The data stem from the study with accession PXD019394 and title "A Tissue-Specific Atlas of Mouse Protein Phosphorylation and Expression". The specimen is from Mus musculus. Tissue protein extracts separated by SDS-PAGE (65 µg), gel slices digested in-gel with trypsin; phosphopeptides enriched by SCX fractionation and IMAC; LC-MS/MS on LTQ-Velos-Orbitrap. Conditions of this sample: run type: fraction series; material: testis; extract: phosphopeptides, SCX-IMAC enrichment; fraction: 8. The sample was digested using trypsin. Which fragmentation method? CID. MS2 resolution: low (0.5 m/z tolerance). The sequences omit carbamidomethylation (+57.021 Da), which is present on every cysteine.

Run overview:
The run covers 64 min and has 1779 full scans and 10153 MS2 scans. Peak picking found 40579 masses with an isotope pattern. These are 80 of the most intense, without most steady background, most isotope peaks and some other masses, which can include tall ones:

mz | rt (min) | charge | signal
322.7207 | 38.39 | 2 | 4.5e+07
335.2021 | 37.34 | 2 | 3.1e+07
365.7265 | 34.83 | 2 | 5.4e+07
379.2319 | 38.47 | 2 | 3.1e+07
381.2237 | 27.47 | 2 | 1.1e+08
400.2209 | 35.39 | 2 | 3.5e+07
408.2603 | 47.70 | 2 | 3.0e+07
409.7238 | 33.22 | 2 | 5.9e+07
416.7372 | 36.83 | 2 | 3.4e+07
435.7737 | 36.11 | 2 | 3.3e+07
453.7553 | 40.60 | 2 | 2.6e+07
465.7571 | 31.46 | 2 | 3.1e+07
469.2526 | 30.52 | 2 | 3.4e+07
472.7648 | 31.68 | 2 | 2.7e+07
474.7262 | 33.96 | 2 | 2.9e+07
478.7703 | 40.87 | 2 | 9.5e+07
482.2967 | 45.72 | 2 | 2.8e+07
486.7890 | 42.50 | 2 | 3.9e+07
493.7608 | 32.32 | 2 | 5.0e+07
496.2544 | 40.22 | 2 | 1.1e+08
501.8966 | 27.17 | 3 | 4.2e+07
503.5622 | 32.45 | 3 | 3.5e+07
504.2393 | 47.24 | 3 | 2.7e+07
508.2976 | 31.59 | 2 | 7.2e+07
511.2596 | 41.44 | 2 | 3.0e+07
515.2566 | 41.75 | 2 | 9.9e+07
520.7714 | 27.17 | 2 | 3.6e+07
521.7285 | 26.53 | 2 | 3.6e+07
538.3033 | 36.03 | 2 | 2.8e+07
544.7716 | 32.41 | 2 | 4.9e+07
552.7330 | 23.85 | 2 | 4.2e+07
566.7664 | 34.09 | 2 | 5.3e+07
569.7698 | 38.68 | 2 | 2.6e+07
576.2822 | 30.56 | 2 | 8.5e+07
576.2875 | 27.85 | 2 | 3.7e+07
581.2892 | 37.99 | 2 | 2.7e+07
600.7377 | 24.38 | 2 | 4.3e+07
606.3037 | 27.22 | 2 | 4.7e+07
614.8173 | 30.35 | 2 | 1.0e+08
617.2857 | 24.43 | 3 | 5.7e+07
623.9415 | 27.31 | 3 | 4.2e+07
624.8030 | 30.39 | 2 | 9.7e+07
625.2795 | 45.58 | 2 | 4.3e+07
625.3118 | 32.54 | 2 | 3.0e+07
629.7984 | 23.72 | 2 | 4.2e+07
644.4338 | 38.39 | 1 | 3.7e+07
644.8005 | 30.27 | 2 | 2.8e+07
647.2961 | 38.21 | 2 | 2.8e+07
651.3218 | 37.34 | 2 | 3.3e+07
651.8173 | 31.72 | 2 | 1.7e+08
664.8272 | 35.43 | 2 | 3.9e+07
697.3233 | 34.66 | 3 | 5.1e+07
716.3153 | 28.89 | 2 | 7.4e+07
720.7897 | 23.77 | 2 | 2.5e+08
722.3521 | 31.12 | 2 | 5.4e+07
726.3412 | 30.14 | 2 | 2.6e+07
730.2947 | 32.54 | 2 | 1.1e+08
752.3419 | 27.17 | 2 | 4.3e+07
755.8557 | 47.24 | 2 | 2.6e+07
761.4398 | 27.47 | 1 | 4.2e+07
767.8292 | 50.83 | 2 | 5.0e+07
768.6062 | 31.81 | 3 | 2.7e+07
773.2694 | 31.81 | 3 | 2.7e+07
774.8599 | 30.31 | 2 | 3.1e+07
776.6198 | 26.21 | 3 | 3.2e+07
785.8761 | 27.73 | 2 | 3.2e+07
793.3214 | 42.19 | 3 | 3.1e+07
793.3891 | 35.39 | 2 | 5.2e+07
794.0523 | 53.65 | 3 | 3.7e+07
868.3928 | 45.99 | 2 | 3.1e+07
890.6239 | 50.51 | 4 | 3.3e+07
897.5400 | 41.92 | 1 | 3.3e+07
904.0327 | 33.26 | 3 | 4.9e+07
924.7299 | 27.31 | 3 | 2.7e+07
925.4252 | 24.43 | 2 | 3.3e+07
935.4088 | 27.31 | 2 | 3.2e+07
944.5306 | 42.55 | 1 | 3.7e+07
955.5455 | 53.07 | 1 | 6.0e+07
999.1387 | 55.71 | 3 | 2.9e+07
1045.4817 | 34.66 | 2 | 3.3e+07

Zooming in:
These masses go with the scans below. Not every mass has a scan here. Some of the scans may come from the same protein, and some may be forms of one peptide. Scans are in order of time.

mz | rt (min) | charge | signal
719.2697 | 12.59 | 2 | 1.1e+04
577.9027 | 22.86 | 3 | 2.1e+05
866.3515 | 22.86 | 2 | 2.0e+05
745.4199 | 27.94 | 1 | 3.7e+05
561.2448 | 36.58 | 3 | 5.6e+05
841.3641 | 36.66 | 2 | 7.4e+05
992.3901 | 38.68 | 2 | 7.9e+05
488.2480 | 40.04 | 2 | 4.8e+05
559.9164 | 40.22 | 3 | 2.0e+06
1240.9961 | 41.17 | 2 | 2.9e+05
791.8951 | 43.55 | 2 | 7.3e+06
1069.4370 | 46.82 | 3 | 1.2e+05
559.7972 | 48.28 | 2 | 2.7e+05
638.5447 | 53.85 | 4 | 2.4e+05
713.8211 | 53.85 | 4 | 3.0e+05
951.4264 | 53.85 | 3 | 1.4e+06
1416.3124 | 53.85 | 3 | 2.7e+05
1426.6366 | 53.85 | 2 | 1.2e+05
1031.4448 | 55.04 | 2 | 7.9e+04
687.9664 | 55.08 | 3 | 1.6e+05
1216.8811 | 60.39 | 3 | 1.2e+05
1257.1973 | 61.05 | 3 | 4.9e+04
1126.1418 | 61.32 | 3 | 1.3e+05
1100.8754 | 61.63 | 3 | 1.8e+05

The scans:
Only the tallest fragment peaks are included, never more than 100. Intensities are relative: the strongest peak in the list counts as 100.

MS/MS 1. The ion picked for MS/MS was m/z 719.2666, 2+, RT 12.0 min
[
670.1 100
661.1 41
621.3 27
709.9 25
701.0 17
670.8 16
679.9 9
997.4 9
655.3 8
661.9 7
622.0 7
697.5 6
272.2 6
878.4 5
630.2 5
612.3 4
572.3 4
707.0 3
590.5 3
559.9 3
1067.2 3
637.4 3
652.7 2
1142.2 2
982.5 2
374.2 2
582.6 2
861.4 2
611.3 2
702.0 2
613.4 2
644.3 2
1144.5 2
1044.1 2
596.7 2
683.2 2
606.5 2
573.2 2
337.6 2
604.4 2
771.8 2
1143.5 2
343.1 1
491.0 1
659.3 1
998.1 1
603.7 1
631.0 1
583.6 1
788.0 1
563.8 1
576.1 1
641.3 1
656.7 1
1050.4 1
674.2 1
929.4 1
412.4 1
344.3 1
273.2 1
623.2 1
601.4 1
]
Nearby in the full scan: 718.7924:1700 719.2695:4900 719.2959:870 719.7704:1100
Likeliest peptide: no confident match

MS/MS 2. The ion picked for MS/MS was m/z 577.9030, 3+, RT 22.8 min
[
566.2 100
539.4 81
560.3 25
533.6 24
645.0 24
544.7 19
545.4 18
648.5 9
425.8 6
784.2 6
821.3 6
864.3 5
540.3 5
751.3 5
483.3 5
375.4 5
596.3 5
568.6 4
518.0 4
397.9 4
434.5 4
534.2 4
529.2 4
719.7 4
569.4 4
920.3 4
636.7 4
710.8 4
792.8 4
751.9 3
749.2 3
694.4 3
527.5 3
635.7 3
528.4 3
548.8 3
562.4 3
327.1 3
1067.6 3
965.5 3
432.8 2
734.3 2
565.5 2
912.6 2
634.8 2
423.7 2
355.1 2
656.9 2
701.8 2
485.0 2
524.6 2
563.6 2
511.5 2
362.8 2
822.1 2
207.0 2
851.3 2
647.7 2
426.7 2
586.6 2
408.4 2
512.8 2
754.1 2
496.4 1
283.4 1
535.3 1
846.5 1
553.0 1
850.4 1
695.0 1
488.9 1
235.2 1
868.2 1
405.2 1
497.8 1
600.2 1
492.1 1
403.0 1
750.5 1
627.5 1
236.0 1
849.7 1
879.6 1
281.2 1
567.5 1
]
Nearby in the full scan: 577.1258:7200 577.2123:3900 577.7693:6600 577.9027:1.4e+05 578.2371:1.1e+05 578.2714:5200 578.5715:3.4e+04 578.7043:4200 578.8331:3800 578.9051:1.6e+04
Likeliest peptide: ETNVS[Phospho]KEDTDQEEK - confident, 98%
Peak identities: y7++ at 432.8, y4 at 533.6, y10++ at 645.0, y5 at 648.5, y11++ at 694.4, b8-H2O at 965.5

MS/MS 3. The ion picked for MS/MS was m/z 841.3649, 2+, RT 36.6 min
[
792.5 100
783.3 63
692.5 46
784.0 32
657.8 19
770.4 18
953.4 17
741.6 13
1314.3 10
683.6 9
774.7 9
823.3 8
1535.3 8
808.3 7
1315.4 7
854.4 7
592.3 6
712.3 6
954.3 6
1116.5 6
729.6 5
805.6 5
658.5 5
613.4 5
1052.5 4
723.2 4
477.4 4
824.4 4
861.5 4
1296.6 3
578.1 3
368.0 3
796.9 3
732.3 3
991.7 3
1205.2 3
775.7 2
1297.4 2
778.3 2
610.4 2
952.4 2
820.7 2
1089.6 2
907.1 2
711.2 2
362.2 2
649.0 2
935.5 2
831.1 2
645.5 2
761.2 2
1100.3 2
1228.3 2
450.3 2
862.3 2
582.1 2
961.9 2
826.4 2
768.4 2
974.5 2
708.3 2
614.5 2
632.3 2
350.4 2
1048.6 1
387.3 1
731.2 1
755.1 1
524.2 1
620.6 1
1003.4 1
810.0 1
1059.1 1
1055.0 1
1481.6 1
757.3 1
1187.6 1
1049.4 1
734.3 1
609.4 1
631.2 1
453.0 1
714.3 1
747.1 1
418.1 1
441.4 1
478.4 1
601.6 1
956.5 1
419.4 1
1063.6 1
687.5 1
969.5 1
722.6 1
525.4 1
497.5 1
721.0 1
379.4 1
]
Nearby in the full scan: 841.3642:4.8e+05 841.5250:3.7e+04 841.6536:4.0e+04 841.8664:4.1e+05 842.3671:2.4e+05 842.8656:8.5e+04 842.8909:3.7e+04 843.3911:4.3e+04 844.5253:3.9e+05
Likeliest peptide: VTS[Phospho]PTYVMMDDSKK - confident, 99%
Peak identities: y3 at 362.2, b3 at 368.0, y5 at 592.3, b6-H3PO4 at 631.2, y11++ at 657.8, y12-H3PO4++ at 692.5, b6-H2O at 711.2, b6-NH3 at 712.3, y6 at 723.2, y12-H2O++ at 732.3, y12++ at 741.6, y13-H2O++ at 783.3, precursor-H3PO4++ at 792.5, y7 at 854.4, b8-H3PO4 at 861.5, b8-H3PO4 isotope at 862.3, y8 at 953.4, y8 isotope at 954.3, y9 at 1116.5, y11-H2O at 1296.6

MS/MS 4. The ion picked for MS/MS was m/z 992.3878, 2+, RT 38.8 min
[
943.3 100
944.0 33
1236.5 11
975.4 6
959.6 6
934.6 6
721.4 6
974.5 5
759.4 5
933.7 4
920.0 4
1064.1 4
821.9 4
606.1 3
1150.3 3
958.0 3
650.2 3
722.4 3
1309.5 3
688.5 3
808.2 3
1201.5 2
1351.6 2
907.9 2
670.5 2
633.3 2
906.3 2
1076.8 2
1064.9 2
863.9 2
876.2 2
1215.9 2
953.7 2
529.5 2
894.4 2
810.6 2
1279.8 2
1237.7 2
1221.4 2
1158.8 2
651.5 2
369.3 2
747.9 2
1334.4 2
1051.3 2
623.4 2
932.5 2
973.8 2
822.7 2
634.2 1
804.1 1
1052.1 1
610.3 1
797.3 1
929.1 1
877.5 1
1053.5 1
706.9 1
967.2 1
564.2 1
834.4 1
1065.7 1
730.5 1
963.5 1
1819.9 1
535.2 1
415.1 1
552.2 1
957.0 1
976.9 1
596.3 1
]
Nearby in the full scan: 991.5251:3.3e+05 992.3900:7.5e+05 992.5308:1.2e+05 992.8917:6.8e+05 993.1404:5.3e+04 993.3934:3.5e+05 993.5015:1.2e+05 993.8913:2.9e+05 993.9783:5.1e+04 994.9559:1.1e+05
Likeliest peptide: [Gln->pyro-Glu]-QPCPS[Phospho]DGDMVIDEDKSK - confident, 99%
Peak identities: b5-H3PO4 at 535.2, y5 at 606.1, b5 at 633.3, b6-H3PO4 at 650.2, y6 at 721.4, y6 isotope at 722.4, y14-H3PO4++ at 759.4, y14++ at 808.2, precursor-H3PO4++ at 943.3, b10 at 1150.3, y11 at 1236.5, y12 at 1351.6

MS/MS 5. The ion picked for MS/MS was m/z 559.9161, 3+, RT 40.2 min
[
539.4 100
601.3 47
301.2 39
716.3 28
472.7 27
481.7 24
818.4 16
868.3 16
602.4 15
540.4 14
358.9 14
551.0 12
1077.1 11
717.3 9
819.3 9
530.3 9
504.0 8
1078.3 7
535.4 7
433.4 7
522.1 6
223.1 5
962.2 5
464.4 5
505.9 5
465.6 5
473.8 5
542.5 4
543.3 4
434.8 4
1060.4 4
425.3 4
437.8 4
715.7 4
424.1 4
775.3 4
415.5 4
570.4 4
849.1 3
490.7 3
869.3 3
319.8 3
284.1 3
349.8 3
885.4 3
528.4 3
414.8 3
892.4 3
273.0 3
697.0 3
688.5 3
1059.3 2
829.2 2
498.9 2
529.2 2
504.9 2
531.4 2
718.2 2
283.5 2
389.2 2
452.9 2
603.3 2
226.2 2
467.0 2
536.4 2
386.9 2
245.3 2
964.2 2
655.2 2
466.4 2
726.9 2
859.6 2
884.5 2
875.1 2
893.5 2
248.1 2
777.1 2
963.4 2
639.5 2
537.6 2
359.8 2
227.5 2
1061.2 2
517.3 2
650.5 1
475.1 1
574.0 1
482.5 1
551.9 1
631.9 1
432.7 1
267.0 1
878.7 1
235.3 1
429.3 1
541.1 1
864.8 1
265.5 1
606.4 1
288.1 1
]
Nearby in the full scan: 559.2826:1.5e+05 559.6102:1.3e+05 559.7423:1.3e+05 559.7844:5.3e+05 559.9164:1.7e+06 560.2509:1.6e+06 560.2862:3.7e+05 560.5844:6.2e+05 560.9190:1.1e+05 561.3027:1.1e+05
Likeliest peptide: SKSDS[Phospho]YTLDPDTLR - unlikely, 35% / SKSDSY[Phospho]TLDPDTLR - unlikely, 30% / S[Phospho]KSDSYTLDPDTLR - unlikely, 25% / SKS[Phospho]DSYTLDPDTLR - unlikely, 10%
The site of the modification is ambiguous.
Peak identities, taking the likeliest candidate: y5++ at 301.2, y6++ at 358.9, y3 at 389.2, b8-H2O++ at 472.7, b8++ at 481.7, y4 at 504.0, y4 isotope at 504.9, b9-H2O++ at 530.3, b9++ at 539.4, y5 at 601.3, y5 isotope at 602.4, y6 at 716.3, y6 isotope at 717.3, y7 at 829.2, b7 at 849.1, b8 at 962.2, b8 isotope at 963.4, b9 at 1077.1, b9 isotope at 1078.3

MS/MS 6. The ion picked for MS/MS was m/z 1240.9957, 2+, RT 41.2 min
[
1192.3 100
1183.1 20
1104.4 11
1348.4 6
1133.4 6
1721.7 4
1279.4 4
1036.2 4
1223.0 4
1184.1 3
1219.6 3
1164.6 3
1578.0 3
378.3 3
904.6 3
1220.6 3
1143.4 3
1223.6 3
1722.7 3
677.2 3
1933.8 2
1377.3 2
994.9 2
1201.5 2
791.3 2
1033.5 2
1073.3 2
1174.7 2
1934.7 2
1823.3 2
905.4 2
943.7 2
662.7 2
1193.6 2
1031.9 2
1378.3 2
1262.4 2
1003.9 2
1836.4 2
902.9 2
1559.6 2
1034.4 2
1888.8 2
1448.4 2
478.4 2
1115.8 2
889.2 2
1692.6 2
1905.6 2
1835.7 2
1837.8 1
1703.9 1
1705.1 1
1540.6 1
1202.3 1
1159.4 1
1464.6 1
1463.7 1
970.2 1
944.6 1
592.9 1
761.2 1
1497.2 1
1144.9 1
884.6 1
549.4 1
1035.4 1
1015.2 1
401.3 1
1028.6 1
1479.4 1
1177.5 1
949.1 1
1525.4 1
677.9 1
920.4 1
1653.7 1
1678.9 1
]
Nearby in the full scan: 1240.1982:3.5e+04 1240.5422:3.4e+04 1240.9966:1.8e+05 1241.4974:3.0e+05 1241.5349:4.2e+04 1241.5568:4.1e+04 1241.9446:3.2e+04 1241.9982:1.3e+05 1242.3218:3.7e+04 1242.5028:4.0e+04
Likeliest peptide: SKFDS[Phospho]DEEDEDAENLEAVSSGK - likely, 65% / S[Phospho]KFDSDEEDEDAENLEAVSSGK - unlikely, 30%
The site of the modification is ambiguous.
Peak identities, taking the likeliest candidate: y4 at 378.3, y7 at 677.2, b7-H3PO4 at 791.3, y9 at 904.6, y9 isotope at 905.4, b8-H3PO4 at 920.4, y10 at 1033.5, y10 isotope at 1034.4, b9-H3PO4 at 1035.4, y11 at 1104.4, b9 at 1133.4, b10-H3PO4 at 1164.6, precursor-H3PO4++ at 1192.3, y12-H2O at 1201.5, y12 at 1219.6, y12 isotope at 1220.6, b11-H3PO4 at 1279.4, b11 at 1377.3, b11 isotope at 1378.3, y16 at 1721.7, y16 isotope at 1722.7, b16-H3PO4 at 1835.7, b16 at 1933.8, b16 isotope at 1934.7

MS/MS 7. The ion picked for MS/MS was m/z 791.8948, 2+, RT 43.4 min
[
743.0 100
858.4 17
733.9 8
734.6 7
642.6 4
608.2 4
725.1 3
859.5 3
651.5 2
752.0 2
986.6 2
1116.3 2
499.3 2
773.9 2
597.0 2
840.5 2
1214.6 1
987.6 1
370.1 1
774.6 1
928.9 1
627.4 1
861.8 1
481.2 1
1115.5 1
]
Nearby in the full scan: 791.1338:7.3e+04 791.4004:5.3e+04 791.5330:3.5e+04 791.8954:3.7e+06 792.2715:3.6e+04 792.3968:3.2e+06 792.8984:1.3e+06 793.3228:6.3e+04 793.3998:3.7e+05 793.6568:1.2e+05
Likeliest peptide: S[Phospho]NSVEKPVSSLLSR - possible, 50% / SNS[Phospho]VEKPVSSLLSR - possible, 40%
The site of the modification is ambiguous.
Peak identities, taking the likeliest candidate: b4-H3PO4 at 370.1, y11++ at 608.2, y12++ at 651.5, b6 at 725.1, precursor-H3PO4++ at 743.0, y8 at 858.4, y8 isotope at 859.5

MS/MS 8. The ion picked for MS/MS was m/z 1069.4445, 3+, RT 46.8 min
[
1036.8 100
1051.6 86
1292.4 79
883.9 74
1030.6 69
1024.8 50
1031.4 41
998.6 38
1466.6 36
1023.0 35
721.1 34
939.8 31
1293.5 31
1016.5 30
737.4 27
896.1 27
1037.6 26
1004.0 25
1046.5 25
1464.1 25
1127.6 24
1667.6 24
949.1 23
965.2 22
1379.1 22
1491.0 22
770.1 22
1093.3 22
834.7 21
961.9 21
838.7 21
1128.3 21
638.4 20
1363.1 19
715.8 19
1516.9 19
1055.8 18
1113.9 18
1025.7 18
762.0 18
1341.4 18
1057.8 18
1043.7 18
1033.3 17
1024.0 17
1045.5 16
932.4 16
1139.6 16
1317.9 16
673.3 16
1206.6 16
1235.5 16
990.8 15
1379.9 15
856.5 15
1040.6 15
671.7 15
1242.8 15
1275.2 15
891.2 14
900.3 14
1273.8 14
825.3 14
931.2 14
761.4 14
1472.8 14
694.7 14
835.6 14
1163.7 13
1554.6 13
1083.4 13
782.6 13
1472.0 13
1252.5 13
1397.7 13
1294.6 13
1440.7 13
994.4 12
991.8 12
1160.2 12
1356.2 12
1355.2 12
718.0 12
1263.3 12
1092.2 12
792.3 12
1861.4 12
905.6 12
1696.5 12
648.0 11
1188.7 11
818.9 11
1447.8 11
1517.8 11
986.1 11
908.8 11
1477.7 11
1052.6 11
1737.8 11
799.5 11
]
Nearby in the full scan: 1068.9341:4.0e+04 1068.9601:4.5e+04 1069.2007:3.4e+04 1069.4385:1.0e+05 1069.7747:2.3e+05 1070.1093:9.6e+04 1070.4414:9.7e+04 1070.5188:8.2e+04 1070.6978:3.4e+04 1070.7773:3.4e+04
Likeliest peptide: HS[Phospho]GSS[Phospho]HSLASMVVVNSSSPTAACSGSWEAR - unlikely, 10% / HSGS[Phospho]S[Phospho]HSLASMVVVNSSSPTAACSGSWEAR - unlikely, 10% / HS[Phospho]GS[Phospho]SHSLASMVVVNSSSPTAACSGSWEAR - unlikely, 10% / HSGS[Phospho]SHSLAS[Phospho]MVVVNSSSPTAACSGSWEAR - unlikely, 10%
The site of the modification is ambiguous.
Peak identities, taking the likeliest candidate: b14-H3PO4++ or b13++ at 721.1, y7 at 792.3, y16++ or b24+++ at 834.7, y17++ at 883.9, b18-H3PO4++ at 908.8, precursor-H3PO4+++ at 1036.8, y21++ or b21++ at 1092.2, b10-H2O at 1093.3, y22++ at 1127.6, y12 at 1292.4, y12 isotope at 1293.5, b12 at 1341.4, y14 at 1466.6, b29++ at 1516.9, y16 at 1667.6

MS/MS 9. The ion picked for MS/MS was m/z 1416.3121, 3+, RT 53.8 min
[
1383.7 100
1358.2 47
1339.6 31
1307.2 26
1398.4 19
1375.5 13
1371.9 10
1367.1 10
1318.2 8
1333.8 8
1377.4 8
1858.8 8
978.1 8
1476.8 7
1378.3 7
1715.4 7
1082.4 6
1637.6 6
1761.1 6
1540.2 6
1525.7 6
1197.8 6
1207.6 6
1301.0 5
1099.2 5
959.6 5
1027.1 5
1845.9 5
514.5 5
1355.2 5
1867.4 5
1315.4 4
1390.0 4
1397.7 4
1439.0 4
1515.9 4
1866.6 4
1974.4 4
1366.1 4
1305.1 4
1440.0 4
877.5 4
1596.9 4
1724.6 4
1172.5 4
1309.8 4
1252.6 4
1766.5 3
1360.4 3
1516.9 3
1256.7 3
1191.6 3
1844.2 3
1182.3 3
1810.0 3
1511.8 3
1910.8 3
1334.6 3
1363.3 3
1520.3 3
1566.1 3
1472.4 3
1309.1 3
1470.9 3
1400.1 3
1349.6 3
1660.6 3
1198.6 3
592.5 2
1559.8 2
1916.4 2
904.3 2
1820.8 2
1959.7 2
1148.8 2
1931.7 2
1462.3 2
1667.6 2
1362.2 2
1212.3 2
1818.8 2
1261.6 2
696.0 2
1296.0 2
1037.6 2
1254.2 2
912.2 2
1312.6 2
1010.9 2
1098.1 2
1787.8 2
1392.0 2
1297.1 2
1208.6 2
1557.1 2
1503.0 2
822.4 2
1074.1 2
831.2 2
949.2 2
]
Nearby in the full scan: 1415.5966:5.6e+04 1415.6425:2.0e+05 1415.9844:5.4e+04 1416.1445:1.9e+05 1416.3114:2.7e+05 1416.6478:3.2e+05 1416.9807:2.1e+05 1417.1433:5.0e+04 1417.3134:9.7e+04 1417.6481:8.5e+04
Likeliest peptide: TEPGTATN[Deamidated]HQGLPSMDSEVLEMS[Phospho]PEKSDGIVEGIDVNGPK - likely, 65% / TEPGTATNHQ[Deamidated]GLPSMDSEVLEMS[Phospho]PEKSDGIVEGIDVNGPK - unlikely, 15%
Peak identities, taking the likeliest candidate: y23++ at 1261.6, y24++ at 1305.1, y38-H3PO4+++ or y37+++ at 1307.2, y13 at 1312.6, y38+++ at 1339.6, b14-NH3 or b26-H3PO4++ at 1375.5, precursor-H3PO4+++ at 1383.7, b28-H3PO4++ at 1476.8, y28++ at 1520.3, b28++ at 1525.7, b34-H3PO4++ at 1761.1, b34++ at 1810.0, y34++ at 1845.9

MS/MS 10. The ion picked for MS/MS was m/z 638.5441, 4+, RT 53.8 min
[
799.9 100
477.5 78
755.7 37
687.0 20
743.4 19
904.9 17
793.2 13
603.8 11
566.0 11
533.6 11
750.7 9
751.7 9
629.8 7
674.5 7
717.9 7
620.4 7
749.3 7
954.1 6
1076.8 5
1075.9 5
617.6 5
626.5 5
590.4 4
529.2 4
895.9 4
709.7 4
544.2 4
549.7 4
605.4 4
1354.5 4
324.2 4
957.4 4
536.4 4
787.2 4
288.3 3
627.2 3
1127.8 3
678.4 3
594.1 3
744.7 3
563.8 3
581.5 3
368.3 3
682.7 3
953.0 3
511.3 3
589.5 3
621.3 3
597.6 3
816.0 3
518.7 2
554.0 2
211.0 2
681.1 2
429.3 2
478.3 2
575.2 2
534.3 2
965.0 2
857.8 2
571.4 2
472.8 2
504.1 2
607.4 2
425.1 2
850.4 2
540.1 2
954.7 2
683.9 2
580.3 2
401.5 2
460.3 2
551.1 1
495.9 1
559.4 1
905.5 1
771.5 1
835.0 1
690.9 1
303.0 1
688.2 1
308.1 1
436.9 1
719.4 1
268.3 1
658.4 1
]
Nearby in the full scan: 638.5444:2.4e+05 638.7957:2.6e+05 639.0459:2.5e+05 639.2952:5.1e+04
Likeliest peptide: S[Phospho]RS[Phospho]PPDRDATEPEPLVDQLIR - possible, 40% / SRS[Phospho]PPDRDAT[Phospho]EPEPLVDQLIR - possible, 40% / S[Phospho]RSPPDRDAT[Phospho]EPEPLVDQLIR - unlikely, 15%
The site of the modification is ambiguous.
Peak identities, taking the likeliest candidate: y2 at 288.3, b2 at 324.2, y8++ at 477.5, y4-H2O at 511.3, y4 at 529.2, b13+++ or b14-H3PO4+++ at 533.6, b14+++ at 566.0, y10++ at 590.4, b15+++ at 603.8, b11++ at 687.0, y6 at 743.4, b13-H3PO4++ at 750.7, b19+++ at 755.7, b20+++ at 793.2, b13++ at 799.9, b15++ at 904.9, b18++ at 1075.9, b11-H2O at 1354.5

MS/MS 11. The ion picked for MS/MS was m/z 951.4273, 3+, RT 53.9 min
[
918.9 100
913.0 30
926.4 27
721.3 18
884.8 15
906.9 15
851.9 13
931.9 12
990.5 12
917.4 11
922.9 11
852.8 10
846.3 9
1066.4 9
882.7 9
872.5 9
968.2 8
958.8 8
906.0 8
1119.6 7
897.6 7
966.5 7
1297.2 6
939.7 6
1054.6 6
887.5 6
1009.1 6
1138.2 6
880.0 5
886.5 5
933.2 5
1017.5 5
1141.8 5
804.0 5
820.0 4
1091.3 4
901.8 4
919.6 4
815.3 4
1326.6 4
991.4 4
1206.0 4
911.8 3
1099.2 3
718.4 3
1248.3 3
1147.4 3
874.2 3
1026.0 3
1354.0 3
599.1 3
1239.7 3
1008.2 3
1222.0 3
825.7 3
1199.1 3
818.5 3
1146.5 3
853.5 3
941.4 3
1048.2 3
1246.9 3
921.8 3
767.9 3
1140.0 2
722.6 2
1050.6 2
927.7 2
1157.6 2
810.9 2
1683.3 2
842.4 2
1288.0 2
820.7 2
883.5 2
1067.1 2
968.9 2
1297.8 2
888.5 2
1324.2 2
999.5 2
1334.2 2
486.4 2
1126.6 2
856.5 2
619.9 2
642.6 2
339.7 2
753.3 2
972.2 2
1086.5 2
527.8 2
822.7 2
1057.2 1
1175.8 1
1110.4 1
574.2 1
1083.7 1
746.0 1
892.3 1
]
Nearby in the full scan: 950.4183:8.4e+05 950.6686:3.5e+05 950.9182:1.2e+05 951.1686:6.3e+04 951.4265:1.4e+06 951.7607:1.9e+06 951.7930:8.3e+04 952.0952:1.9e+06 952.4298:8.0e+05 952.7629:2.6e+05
Likeliest peptide: SLPELDRDKS[Phospho]DS[Phospho]ETEGLVFAQDLK - probable, 90%
Peak identities: y6 at 721.3, b14-H3PO4++ at 818.5, b15-H3PO4++ at 882.7, y22+++ at 884.8, b16-H3PO4++ at 911.8, precursor-H3PO4+++ at 918.9, b15-H2O++ at 922.9, b8 at 926.4, b15++ at 931.9, b17-H3PO4++ at 968.2, y9 at 990.5, y9 isotope at 991.4, b18-H3PO4++ at 1017.5, y18-H3PO4++ at 1050.6, b9 at 1054.6, b18++ at 1066.4, y10 at 1119.6, b19++ at 1140.0, b21++ at 1239.7, b22-H3PO4++ at 1248.3, b22++ at 1297.2, y22++ at 1326.6

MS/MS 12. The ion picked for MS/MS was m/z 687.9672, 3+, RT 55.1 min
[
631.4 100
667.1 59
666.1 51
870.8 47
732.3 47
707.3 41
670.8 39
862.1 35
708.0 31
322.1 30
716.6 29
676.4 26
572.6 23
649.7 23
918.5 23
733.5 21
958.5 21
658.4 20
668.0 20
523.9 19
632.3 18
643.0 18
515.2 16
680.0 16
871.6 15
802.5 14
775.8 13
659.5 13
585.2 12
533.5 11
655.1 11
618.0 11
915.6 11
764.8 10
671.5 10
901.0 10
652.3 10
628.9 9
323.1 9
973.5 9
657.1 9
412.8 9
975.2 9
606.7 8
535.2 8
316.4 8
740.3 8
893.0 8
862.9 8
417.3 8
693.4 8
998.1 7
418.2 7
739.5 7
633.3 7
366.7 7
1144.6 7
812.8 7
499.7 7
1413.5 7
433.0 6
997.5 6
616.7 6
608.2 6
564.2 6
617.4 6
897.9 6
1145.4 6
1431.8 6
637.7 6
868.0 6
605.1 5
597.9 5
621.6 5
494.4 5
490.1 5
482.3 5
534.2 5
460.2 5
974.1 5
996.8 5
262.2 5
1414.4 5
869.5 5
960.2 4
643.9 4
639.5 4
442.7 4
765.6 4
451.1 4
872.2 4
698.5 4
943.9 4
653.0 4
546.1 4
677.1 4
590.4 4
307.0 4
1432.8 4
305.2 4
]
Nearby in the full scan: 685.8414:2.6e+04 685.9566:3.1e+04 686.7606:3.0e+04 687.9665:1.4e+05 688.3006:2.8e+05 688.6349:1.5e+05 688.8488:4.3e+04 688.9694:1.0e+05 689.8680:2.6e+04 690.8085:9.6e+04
Likeliest peptide: NFRS[Phospho]PGEEFWTPPDFR - confident, 99%
Peak identities: b2 at 262.2, y2-NH3 at 305.2, y5++ at 316.4, y2 at 322.1, b9-H3PO4++ at 523.9, y8++ at 533.5, y4 at 534.2, b9++ at 572.6, b4 at 585.2, y9++ at 597.9, b10-H3PO4++ at 616.7, y5 at 631.4, y5 isotope at 632.3, b10++ at 666.1, b11-H3PO4++ at 667.1, b11-H2O++ at 707.3, b11++ at 716.6, y6 at 732.3, y6 isotope at 733.5, b12++ or b13-H3PO4++ at 764.8, b14-H2O++ at 862.1, b14++ at 870.8, y14++ at 901.0, y7 at 918.5, b8 at 997.5, b9 at 1144.6, b9 isotope at 1145.4

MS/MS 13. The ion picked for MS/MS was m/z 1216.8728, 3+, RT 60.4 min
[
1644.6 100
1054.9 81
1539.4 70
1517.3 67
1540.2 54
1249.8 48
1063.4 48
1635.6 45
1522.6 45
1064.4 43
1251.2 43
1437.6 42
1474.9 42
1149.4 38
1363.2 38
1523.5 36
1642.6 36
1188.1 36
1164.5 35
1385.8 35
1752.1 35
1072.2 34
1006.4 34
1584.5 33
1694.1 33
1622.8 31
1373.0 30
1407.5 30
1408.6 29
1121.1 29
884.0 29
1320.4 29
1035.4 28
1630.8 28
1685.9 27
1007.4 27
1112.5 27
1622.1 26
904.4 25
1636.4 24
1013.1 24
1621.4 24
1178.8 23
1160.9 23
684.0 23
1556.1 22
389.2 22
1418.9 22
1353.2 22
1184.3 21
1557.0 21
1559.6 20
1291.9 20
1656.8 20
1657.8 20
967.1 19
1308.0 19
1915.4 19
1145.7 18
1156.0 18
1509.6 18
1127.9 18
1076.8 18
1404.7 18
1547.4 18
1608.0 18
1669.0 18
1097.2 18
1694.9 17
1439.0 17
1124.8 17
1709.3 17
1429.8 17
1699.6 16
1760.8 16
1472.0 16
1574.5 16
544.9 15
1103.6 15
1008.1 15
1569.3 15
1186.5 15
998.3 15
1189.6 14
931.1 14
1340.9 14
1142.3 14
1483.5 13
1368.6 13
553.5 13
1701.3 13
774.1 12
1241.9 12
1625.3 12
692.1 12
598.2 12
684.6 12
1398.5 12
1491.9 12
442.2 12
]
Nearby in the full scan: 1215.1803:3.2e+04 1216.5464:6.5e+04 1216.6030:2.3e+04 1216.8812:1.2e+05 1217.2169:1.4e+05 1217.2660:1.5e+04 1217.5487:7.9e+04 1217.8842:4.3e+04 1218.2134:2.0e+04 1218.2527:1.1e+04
Likeliest peptide: ACEPIIQN[Deamidated]FCHDVADNQIDSGDLMECLIQNK - unlikely, 25% / ACEPIIQ[Deamidated]NFCHDVADNQIDSGDLMECLIQNK - unlikely, 25% / ACEPIIQNFCHDVADN[Deamidated]QIDSGDLMECLIQNK - unlikely, 20% / ACEPIIQNFCHDVADNQ[Deamidated]IDSGDLMECLIQNK - unlikely, 20%
The site of the modification is ambiguous.
Peak identities, taking the likeliest candidate: y3 at 389.2, y7 at 904.4, y8 at 1035.4, y28+++ at 1097.2, b19-H2O++ at 1112.5, b20-H2O++ at 1156.0, b22++ at 1251.2, b23++ at 1308.0, b24++ at 1373.0, y12 at 1407.5, y12 isotope at 1408.6, b25++ at 1437.6, y25++ at 1483.5, y13 at 1522.6, y13 isotope at 1523.5, y26++ at 1539.4, b27++ at 1574.5, b28++ at 1630.8, y14 at 1635.6, y28++ at 1644.6, b14 at 1656.8, b14 isotope at 1657.8, b29-H2O++ at 1685.9, y29++ at 1709.3, b30++ at 1752.1

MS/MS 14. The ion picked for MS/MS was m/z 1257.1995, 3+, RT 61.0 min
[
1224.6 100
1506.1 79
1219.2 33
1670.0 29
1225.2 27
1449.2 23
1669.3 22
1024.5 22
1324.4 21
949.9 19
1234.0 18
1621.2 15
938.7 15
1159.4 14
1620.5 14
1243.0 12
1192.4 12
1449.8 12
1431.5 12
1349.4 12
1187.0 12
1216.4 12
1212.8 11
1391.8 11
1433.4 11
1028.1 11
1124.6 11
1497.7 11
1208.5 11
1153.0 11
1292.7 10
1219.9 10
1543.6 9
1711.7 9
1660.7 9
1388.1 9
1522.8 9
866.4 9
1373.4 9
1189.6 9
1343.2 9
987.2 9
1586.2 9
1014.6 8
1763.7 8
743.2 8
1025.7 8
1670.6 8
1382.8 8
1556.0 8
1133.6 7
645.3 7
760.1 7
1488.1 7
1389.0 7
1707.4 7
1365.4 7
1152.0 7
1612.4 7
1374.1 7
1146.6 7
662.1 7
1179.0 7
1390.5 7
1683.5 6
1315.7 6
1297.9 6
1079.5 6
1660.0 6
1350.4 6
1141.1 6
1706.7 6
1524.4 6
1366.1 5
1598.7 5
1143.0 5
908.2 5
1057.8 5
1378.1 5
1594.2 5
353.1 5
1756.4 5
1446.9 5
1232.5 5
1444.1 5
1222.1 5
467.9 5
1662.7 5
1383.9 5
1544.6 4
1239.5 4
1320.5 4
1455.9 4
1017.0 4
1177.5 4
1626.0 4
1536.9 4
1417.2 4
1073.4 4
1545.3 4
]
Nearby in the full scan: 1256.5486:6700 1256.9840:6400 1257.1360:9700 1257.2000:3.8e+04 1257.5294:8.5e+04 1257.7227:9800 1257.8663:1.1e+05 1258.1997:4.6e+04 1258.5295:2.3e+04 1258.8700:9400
Likeliest peptide: NHT[Phospho]PMVINS[Phospho]DTDEEEEEEEEEVSAALTLAHLK - possible, 50% / NHT[Phospho]PMVINSDT[Phospho]DEEEEEEEEEVSAALTLAHLK - possible, 40%
The site of the modification is ambiguous.
Peak identities, taking the likeliest candidate: b6-NH3 or b12++ at 743.2, b6 at 760.1, y8 at 866.4, y17++ at 949.9, b17-H3PO4++ at 1017.0, y10 at 1024.5, y10 isotope at 1025.7, y20++ at 1143.0, y31+++ at 1219.2, precursor-H3PO4+++ at 1224.6, b22-H3PO4++ or b21++ at 1324.4, y24-H3PO4++ at 1343.2, b22++ at 1373.4, b23++ at 1417.2, y25++ at 1449.2, b25++ at 1488.1, y26++ at 1506.1, b27-H2O++ at 1586.2, y29-H3PO4++ or y28++ at 1620.5, y29++ at 1669.3, b30-H3PO4++ at 1706.7, b31-H3PO4++ at 1763.7

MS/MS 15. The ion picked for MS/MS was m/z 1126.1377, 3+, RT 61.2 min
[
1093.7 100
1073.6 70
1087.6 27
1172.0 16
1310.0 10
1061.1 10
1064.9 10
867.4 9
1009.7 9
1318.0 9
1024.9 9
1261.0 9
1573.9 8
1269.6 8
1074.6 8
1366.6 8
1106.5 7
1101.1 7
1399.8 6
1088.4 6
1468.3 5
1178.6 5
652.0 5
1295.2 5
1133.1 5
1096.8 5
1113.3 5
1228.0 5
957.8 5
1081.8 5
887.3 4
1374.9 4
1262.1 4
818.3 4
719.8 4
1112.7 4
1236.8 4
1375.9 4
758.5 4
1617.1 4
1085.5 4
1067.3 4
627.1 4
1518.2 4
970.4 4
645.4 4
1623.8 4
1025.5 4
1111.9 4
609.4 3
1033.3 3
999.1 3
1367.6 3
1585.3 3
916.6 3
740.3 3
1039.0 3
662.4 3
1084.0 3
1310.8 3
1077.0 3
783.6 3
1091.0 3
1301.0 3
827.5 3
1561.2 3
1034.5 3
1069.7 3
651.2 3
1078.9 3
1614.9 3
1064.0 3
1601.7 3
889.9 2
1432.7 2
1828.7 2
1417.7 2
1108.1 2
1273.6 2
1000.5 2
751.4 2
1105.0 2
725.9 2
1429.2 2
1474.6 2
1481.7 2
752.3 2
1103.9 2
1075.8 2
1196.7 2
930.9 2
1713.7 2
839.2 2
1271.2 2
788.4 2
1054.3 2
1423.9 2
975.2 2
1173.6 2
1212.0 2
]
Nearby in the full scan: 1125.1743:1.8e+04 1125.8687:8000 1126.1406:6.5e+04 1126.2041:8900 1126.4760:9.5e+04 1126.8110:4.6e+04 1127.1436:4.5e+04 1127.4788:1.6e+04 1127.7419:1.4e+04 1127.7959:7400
Likeliest peptide: ASAGQDDIFEVPESVVS[Phospho]DMEEERS[Phospho]PSHLR - possible, 60% / ASAGQDDIFEVPESVVS[Phospho]DMEEERSPS[Phospho]HLR - unlikely, 15% / ASAGQDDIFEVPES[Phospho]VVSDMEEERS[Phospho]PSHLR - unlikely, 15%
The site of the modification is ambiguous.
Peak identities, taking the likeliest candidate: y5 at 609.4, b7 at 645.4, y16++ at 1009.7, y17-H2O++ at 1064.9, y27+++ or y18-H3PO4++ at 1073.6, precursor-H3PO4+++ at 1093.7, y19++ at 1172.0, y21-H3PO4++ at 1261.0, y21++ at 1310.0, y22-H3PO4++ at 1318.0, y22++ at 1366.6, y24++ at 1481.7, y26++ at 1573.9, b17-H3PO4 at 1713.7, b18-H3PO4 at 1828.7

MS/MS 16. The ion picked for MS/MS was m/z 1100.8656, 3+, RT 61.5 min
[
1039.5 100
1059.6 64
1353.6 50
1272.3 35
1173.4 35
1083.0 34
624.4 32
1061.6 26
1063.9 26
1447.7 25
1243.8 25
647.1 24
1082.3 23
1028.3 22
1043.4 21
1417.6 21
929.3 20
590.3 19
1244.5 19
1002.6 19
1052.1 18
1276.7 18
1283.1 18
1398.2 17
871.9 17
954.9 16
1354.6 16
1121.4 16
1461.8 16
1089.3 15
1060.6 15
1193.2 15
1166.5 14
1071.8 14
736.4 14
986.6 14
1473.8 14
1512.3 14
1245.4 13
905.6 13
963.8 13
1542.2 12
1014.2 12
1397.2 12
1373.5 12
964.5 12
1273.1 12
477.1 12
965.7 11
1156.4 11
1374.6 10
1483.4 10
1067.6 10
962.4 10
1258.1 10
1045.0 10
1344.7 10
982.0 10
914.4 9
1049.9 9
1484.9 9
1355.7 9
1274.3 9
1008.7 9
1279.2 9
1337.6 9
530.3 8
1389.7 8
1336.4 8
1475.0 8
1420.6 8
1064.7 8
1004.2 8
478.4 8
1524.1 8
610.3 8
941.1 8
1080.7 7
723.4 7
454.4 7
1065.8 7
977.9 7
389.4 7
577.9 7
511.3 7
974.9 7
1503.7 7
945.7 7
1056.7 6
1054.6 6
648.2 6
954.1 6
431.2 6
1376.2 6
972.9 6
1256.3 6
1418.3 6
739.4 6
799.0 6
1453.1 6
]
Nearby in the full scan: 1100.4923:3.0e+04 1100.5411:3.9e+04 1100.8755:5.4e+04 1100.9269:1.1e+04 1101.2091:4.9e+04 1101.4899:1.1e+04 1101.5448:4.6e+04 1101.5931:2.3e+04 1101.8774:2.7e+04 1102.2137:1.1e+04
Likeliest peptide: YLTESYGTGQDIDDRIVEANPLLEAFGNAK picked at isotope +1 - likely, 75%
Peak identities: y10++ at 530.3, y6-NH3 at 590.3, b16++ at 914.4, y17++ at 929.3, b9-H2O at 954.1, b17-H2O++ at 954.9, y9 at 962.4, b17++ at 963.8, y27+++ at 974.9, y18++ at 986.6, y28+++ at 1008.7, b18++ at 1028.3, y19++ at 1043.4, y10 at 1059.6, y10 isotope at 1060.6, b19++ at 1063.9, b10-H2O at 1082.3, b20++ at 1121.4, y11 at 1173.4, y22++ at 1193.2, y23++ at 1243.8, y12 at 1244.5, y12 isotope at 1245.4, y24++ at 1272.3, y25++ at 1353.6, y13 at 1373.5, y13 isotope at 1374.6, y26++ at 1397.2, y27++ at 1461.8, b27++ at 1484.9, y28++ at 1512.3

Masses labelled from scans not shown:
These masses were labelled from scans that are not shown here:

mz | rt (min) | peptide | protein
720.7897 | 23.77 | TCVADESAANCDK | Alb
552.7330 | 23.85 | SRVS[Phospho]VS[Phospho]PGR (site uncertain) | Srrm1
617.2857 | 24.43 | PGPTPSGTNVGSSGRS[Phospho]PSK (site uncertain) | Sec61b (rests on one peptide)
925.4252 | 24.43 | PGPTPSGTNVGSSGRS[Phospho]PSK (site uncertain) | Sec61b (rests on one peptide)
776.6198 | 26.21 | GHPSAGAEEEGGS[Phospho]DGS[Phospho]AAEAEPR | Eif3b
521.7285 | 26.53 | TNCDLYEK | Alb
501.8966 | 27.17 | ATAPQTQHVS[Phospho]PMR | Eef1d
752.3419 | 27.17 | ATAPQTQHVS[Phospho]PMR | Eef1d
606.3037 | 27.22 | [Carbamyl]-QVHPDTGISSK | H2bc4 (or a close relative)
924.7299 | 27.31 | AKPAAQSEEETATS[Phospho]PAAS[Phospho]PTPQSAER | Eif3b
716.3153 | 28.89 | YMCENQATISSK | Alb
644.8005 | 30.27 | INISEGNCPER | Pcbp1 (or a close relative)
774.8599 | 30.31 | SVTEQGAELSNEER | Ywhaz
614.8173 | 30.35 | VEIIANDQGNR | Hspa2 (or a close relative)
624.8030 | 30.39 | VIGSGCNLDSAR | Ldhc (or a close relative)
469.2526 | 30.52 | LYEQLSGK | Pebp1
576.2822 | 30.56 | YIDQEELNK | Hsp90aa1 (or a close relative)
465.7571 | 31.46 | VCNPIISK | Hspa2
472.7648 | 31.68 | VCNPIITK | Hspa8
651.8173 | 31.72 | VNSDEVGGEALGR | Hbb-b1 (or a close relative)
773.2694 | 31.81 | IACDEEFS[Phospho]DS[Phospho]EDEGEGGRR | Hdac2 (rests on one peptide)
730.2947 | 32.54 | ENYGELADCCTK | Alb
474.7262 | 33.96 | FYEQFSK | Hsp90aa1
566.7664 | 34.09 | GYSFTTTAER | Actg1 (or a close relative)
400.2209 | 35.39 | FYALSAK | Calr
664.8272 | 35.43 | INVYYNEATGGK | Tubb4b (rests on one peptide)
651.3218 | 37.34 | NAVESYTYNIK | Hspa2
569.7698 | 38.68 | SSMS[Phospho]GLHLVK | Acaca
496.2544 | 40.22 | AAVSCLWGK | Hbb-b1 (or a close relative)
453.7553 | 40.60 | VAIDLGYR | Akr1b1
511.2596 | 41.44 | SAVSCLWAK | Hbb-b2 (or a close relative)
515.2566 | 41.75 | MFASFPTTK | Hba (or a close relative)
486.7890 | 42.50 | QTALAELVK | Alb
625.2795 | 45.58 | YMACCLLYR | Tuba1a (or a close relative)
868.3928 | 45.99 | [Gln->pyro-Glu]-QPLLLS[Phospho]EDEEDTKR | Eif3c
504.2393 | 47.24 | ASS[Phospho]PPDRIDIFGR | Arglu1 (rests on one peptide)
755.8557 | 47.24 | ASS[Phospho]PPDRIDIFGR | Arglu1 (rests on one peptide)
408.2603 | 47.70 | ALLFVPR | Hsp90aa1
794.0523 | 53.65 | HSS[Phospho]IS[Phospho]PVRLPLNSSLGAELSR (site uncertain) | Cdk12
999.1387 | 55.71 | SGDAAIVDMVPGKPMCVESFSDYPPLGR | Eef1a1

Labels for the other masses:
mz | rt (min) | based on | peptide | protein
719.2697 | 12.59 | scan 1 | unknown | -
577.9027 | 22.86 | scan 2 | ETNVS[Phospho]KEDTDQEEK | Psip1
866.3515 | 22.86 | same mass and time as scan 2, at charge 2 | ETNVS[Phospho]KEDTDQEEK | Psip1
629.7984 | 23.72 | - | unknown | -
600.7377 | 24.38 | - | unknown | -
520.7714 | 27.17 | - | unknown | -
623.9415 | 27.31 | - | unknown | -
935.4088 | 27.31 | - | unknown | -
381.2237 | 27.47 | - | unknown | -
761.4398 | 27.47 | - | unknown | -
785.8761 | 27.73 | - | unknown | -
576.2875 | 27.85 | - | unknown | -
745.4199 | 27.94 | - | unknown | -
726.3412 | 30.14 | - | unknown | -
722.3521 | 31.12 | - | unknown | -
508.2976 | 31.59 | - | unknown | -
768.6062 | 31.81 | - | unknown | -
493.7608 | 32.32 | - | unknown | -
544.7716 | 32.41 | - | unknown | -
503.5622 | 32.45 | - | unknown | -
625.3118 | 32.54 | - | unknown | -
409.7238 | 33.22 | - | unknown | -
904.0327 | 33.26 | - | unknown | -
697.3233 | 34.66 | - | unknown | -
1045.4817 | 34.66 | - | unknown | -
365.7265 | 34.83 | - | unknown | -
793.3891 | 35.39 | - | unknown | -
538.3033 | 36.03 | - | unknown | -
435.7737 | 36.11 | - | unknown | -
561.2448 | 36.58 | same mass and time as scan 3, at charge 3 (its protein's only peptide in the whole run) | VTS[Phospho]PTYVMMDDSKK | Cabyr (rests on one peptide)
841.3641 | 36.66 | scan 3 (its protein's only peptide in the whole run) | VTS[Phospho]PTYVMMDDSKK | Cabyr (rests on one peptide)
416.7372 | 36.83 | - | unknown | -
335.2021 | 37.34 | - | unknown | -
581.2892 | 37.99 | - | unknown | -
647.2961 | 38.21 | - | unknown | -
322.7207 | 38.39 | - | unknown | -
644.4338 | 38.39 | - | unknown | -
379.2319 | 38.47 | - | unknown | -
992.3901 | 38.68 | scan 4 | [Gln->pyro-Glu]-QPCPS[Phospho]DGDMVIDEDKSK | Psip1
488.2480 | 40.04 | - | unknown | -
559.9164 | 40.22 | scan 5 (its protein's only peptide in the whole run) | SKSDS[Phospho]YTLDPDTLR (site uncertain) | Mycbp2 (rests on one peptide)
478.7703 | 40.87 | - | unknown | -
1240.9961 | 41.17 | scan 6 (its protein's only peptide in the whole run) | SKFDS[Phospho]DEEDEDAENLEAVSSGK (site uncertain) | Pnisr (rests on one peptide)
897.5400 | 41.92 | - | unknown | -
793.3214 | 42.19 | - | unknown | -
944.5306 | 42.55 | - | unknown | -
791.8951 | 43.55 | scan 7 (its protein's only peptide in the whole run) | S[Phospho]NSVEKPVSSLLSR (site uncertain) | Evl (rests on one peptide)
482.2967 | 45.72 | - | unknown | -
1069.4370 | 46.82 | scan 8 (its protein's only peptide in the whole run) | HS[Phospho]GSS[Phospho]HSLASMVVVNSSSPTAACSGSWEAR (only a guess) | Miga2, if the peptide is right (rests on one peptide)
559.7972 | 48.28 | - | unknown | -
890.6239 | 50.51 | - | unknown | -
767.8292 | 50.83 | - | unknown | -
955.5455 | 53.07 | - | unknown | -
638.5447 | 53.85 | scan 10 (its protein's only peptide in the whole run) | S[Phospho]RS[Phospho]PPDRDATEPEPLVDQLIR (site uncertain) | Fbxw8 (rests on one peptide)
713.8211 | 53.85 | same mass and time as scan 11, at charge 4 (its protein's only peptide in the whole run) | SLPELDRDKS[Phospho]DS[Phospho]ETEGLVFAQDLK | Epb41l1 (rests on one peptide)
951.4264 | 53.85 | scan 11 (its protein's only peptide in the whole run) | SLPELDRDKS[Phospho]DS[Phospho]ETEGLVFAQDLK | Epb41l1 (rests on one peptide)
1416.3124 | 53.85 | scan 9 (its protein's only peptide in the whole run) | TEPGTATN[Deamidated]HQGLPSMDSEVLEMS[Phospho]PEKSDGIVEGIDVNGPK (uncertain) | Ubxn7 (rests on one peptide)
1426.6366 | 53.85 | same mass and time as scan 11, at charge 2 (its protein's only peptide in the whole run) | SLPELDRDKS[Phospho]DS[Phospho]ETEGLVFAQDLK | Epb41l1 (rests on one peptide)
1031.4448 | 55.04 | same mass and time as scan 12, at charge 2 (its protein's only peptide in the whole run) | NFRS[Phospho]PGEEFWTPPDFR | Rbm12b1 (rests on one peptide)
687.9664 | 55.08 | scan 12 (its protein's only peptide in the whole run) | NFRS[Phospho]PGEEFWTPPDFR | Rbm12b1 (rests on one peptide)
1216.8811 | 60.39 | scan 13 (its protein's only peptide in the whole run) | ACEPIIQN[Deamidated]FCHDVADNQIDSGDLMECLIQNK (site uncertain) | Glg1 (rests on one peptide)
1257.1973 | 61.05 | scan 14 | NHT[Phospho]PMVINS[Phospho]DTDEEEEEEEEEVSAALTLAHLK (site uncertain) | a variant or close relative of Mdc1
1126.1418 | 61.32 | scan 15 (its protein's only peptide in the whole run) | ASAGQDDIFEVPESVVS[Phospho]DMEEERS[Phospho]PSHLR (site uncertain) | Rad9b (rests on one peptide)
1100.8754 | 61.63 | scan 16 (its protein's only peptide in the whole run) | YLTESYGTGQDIDDRIVEANPLLEAFGNAK picked at isotope +1 (uncertain) | Myo6, if the peptide is right (rests on one peptide)

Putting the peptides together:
- Scans 2 and 4: 2 peptides of PC4 and SFRS1-interacting protein (Psip1, Q99JF8). These scans cover residues 114-127 and 201-217 of its 528 residues.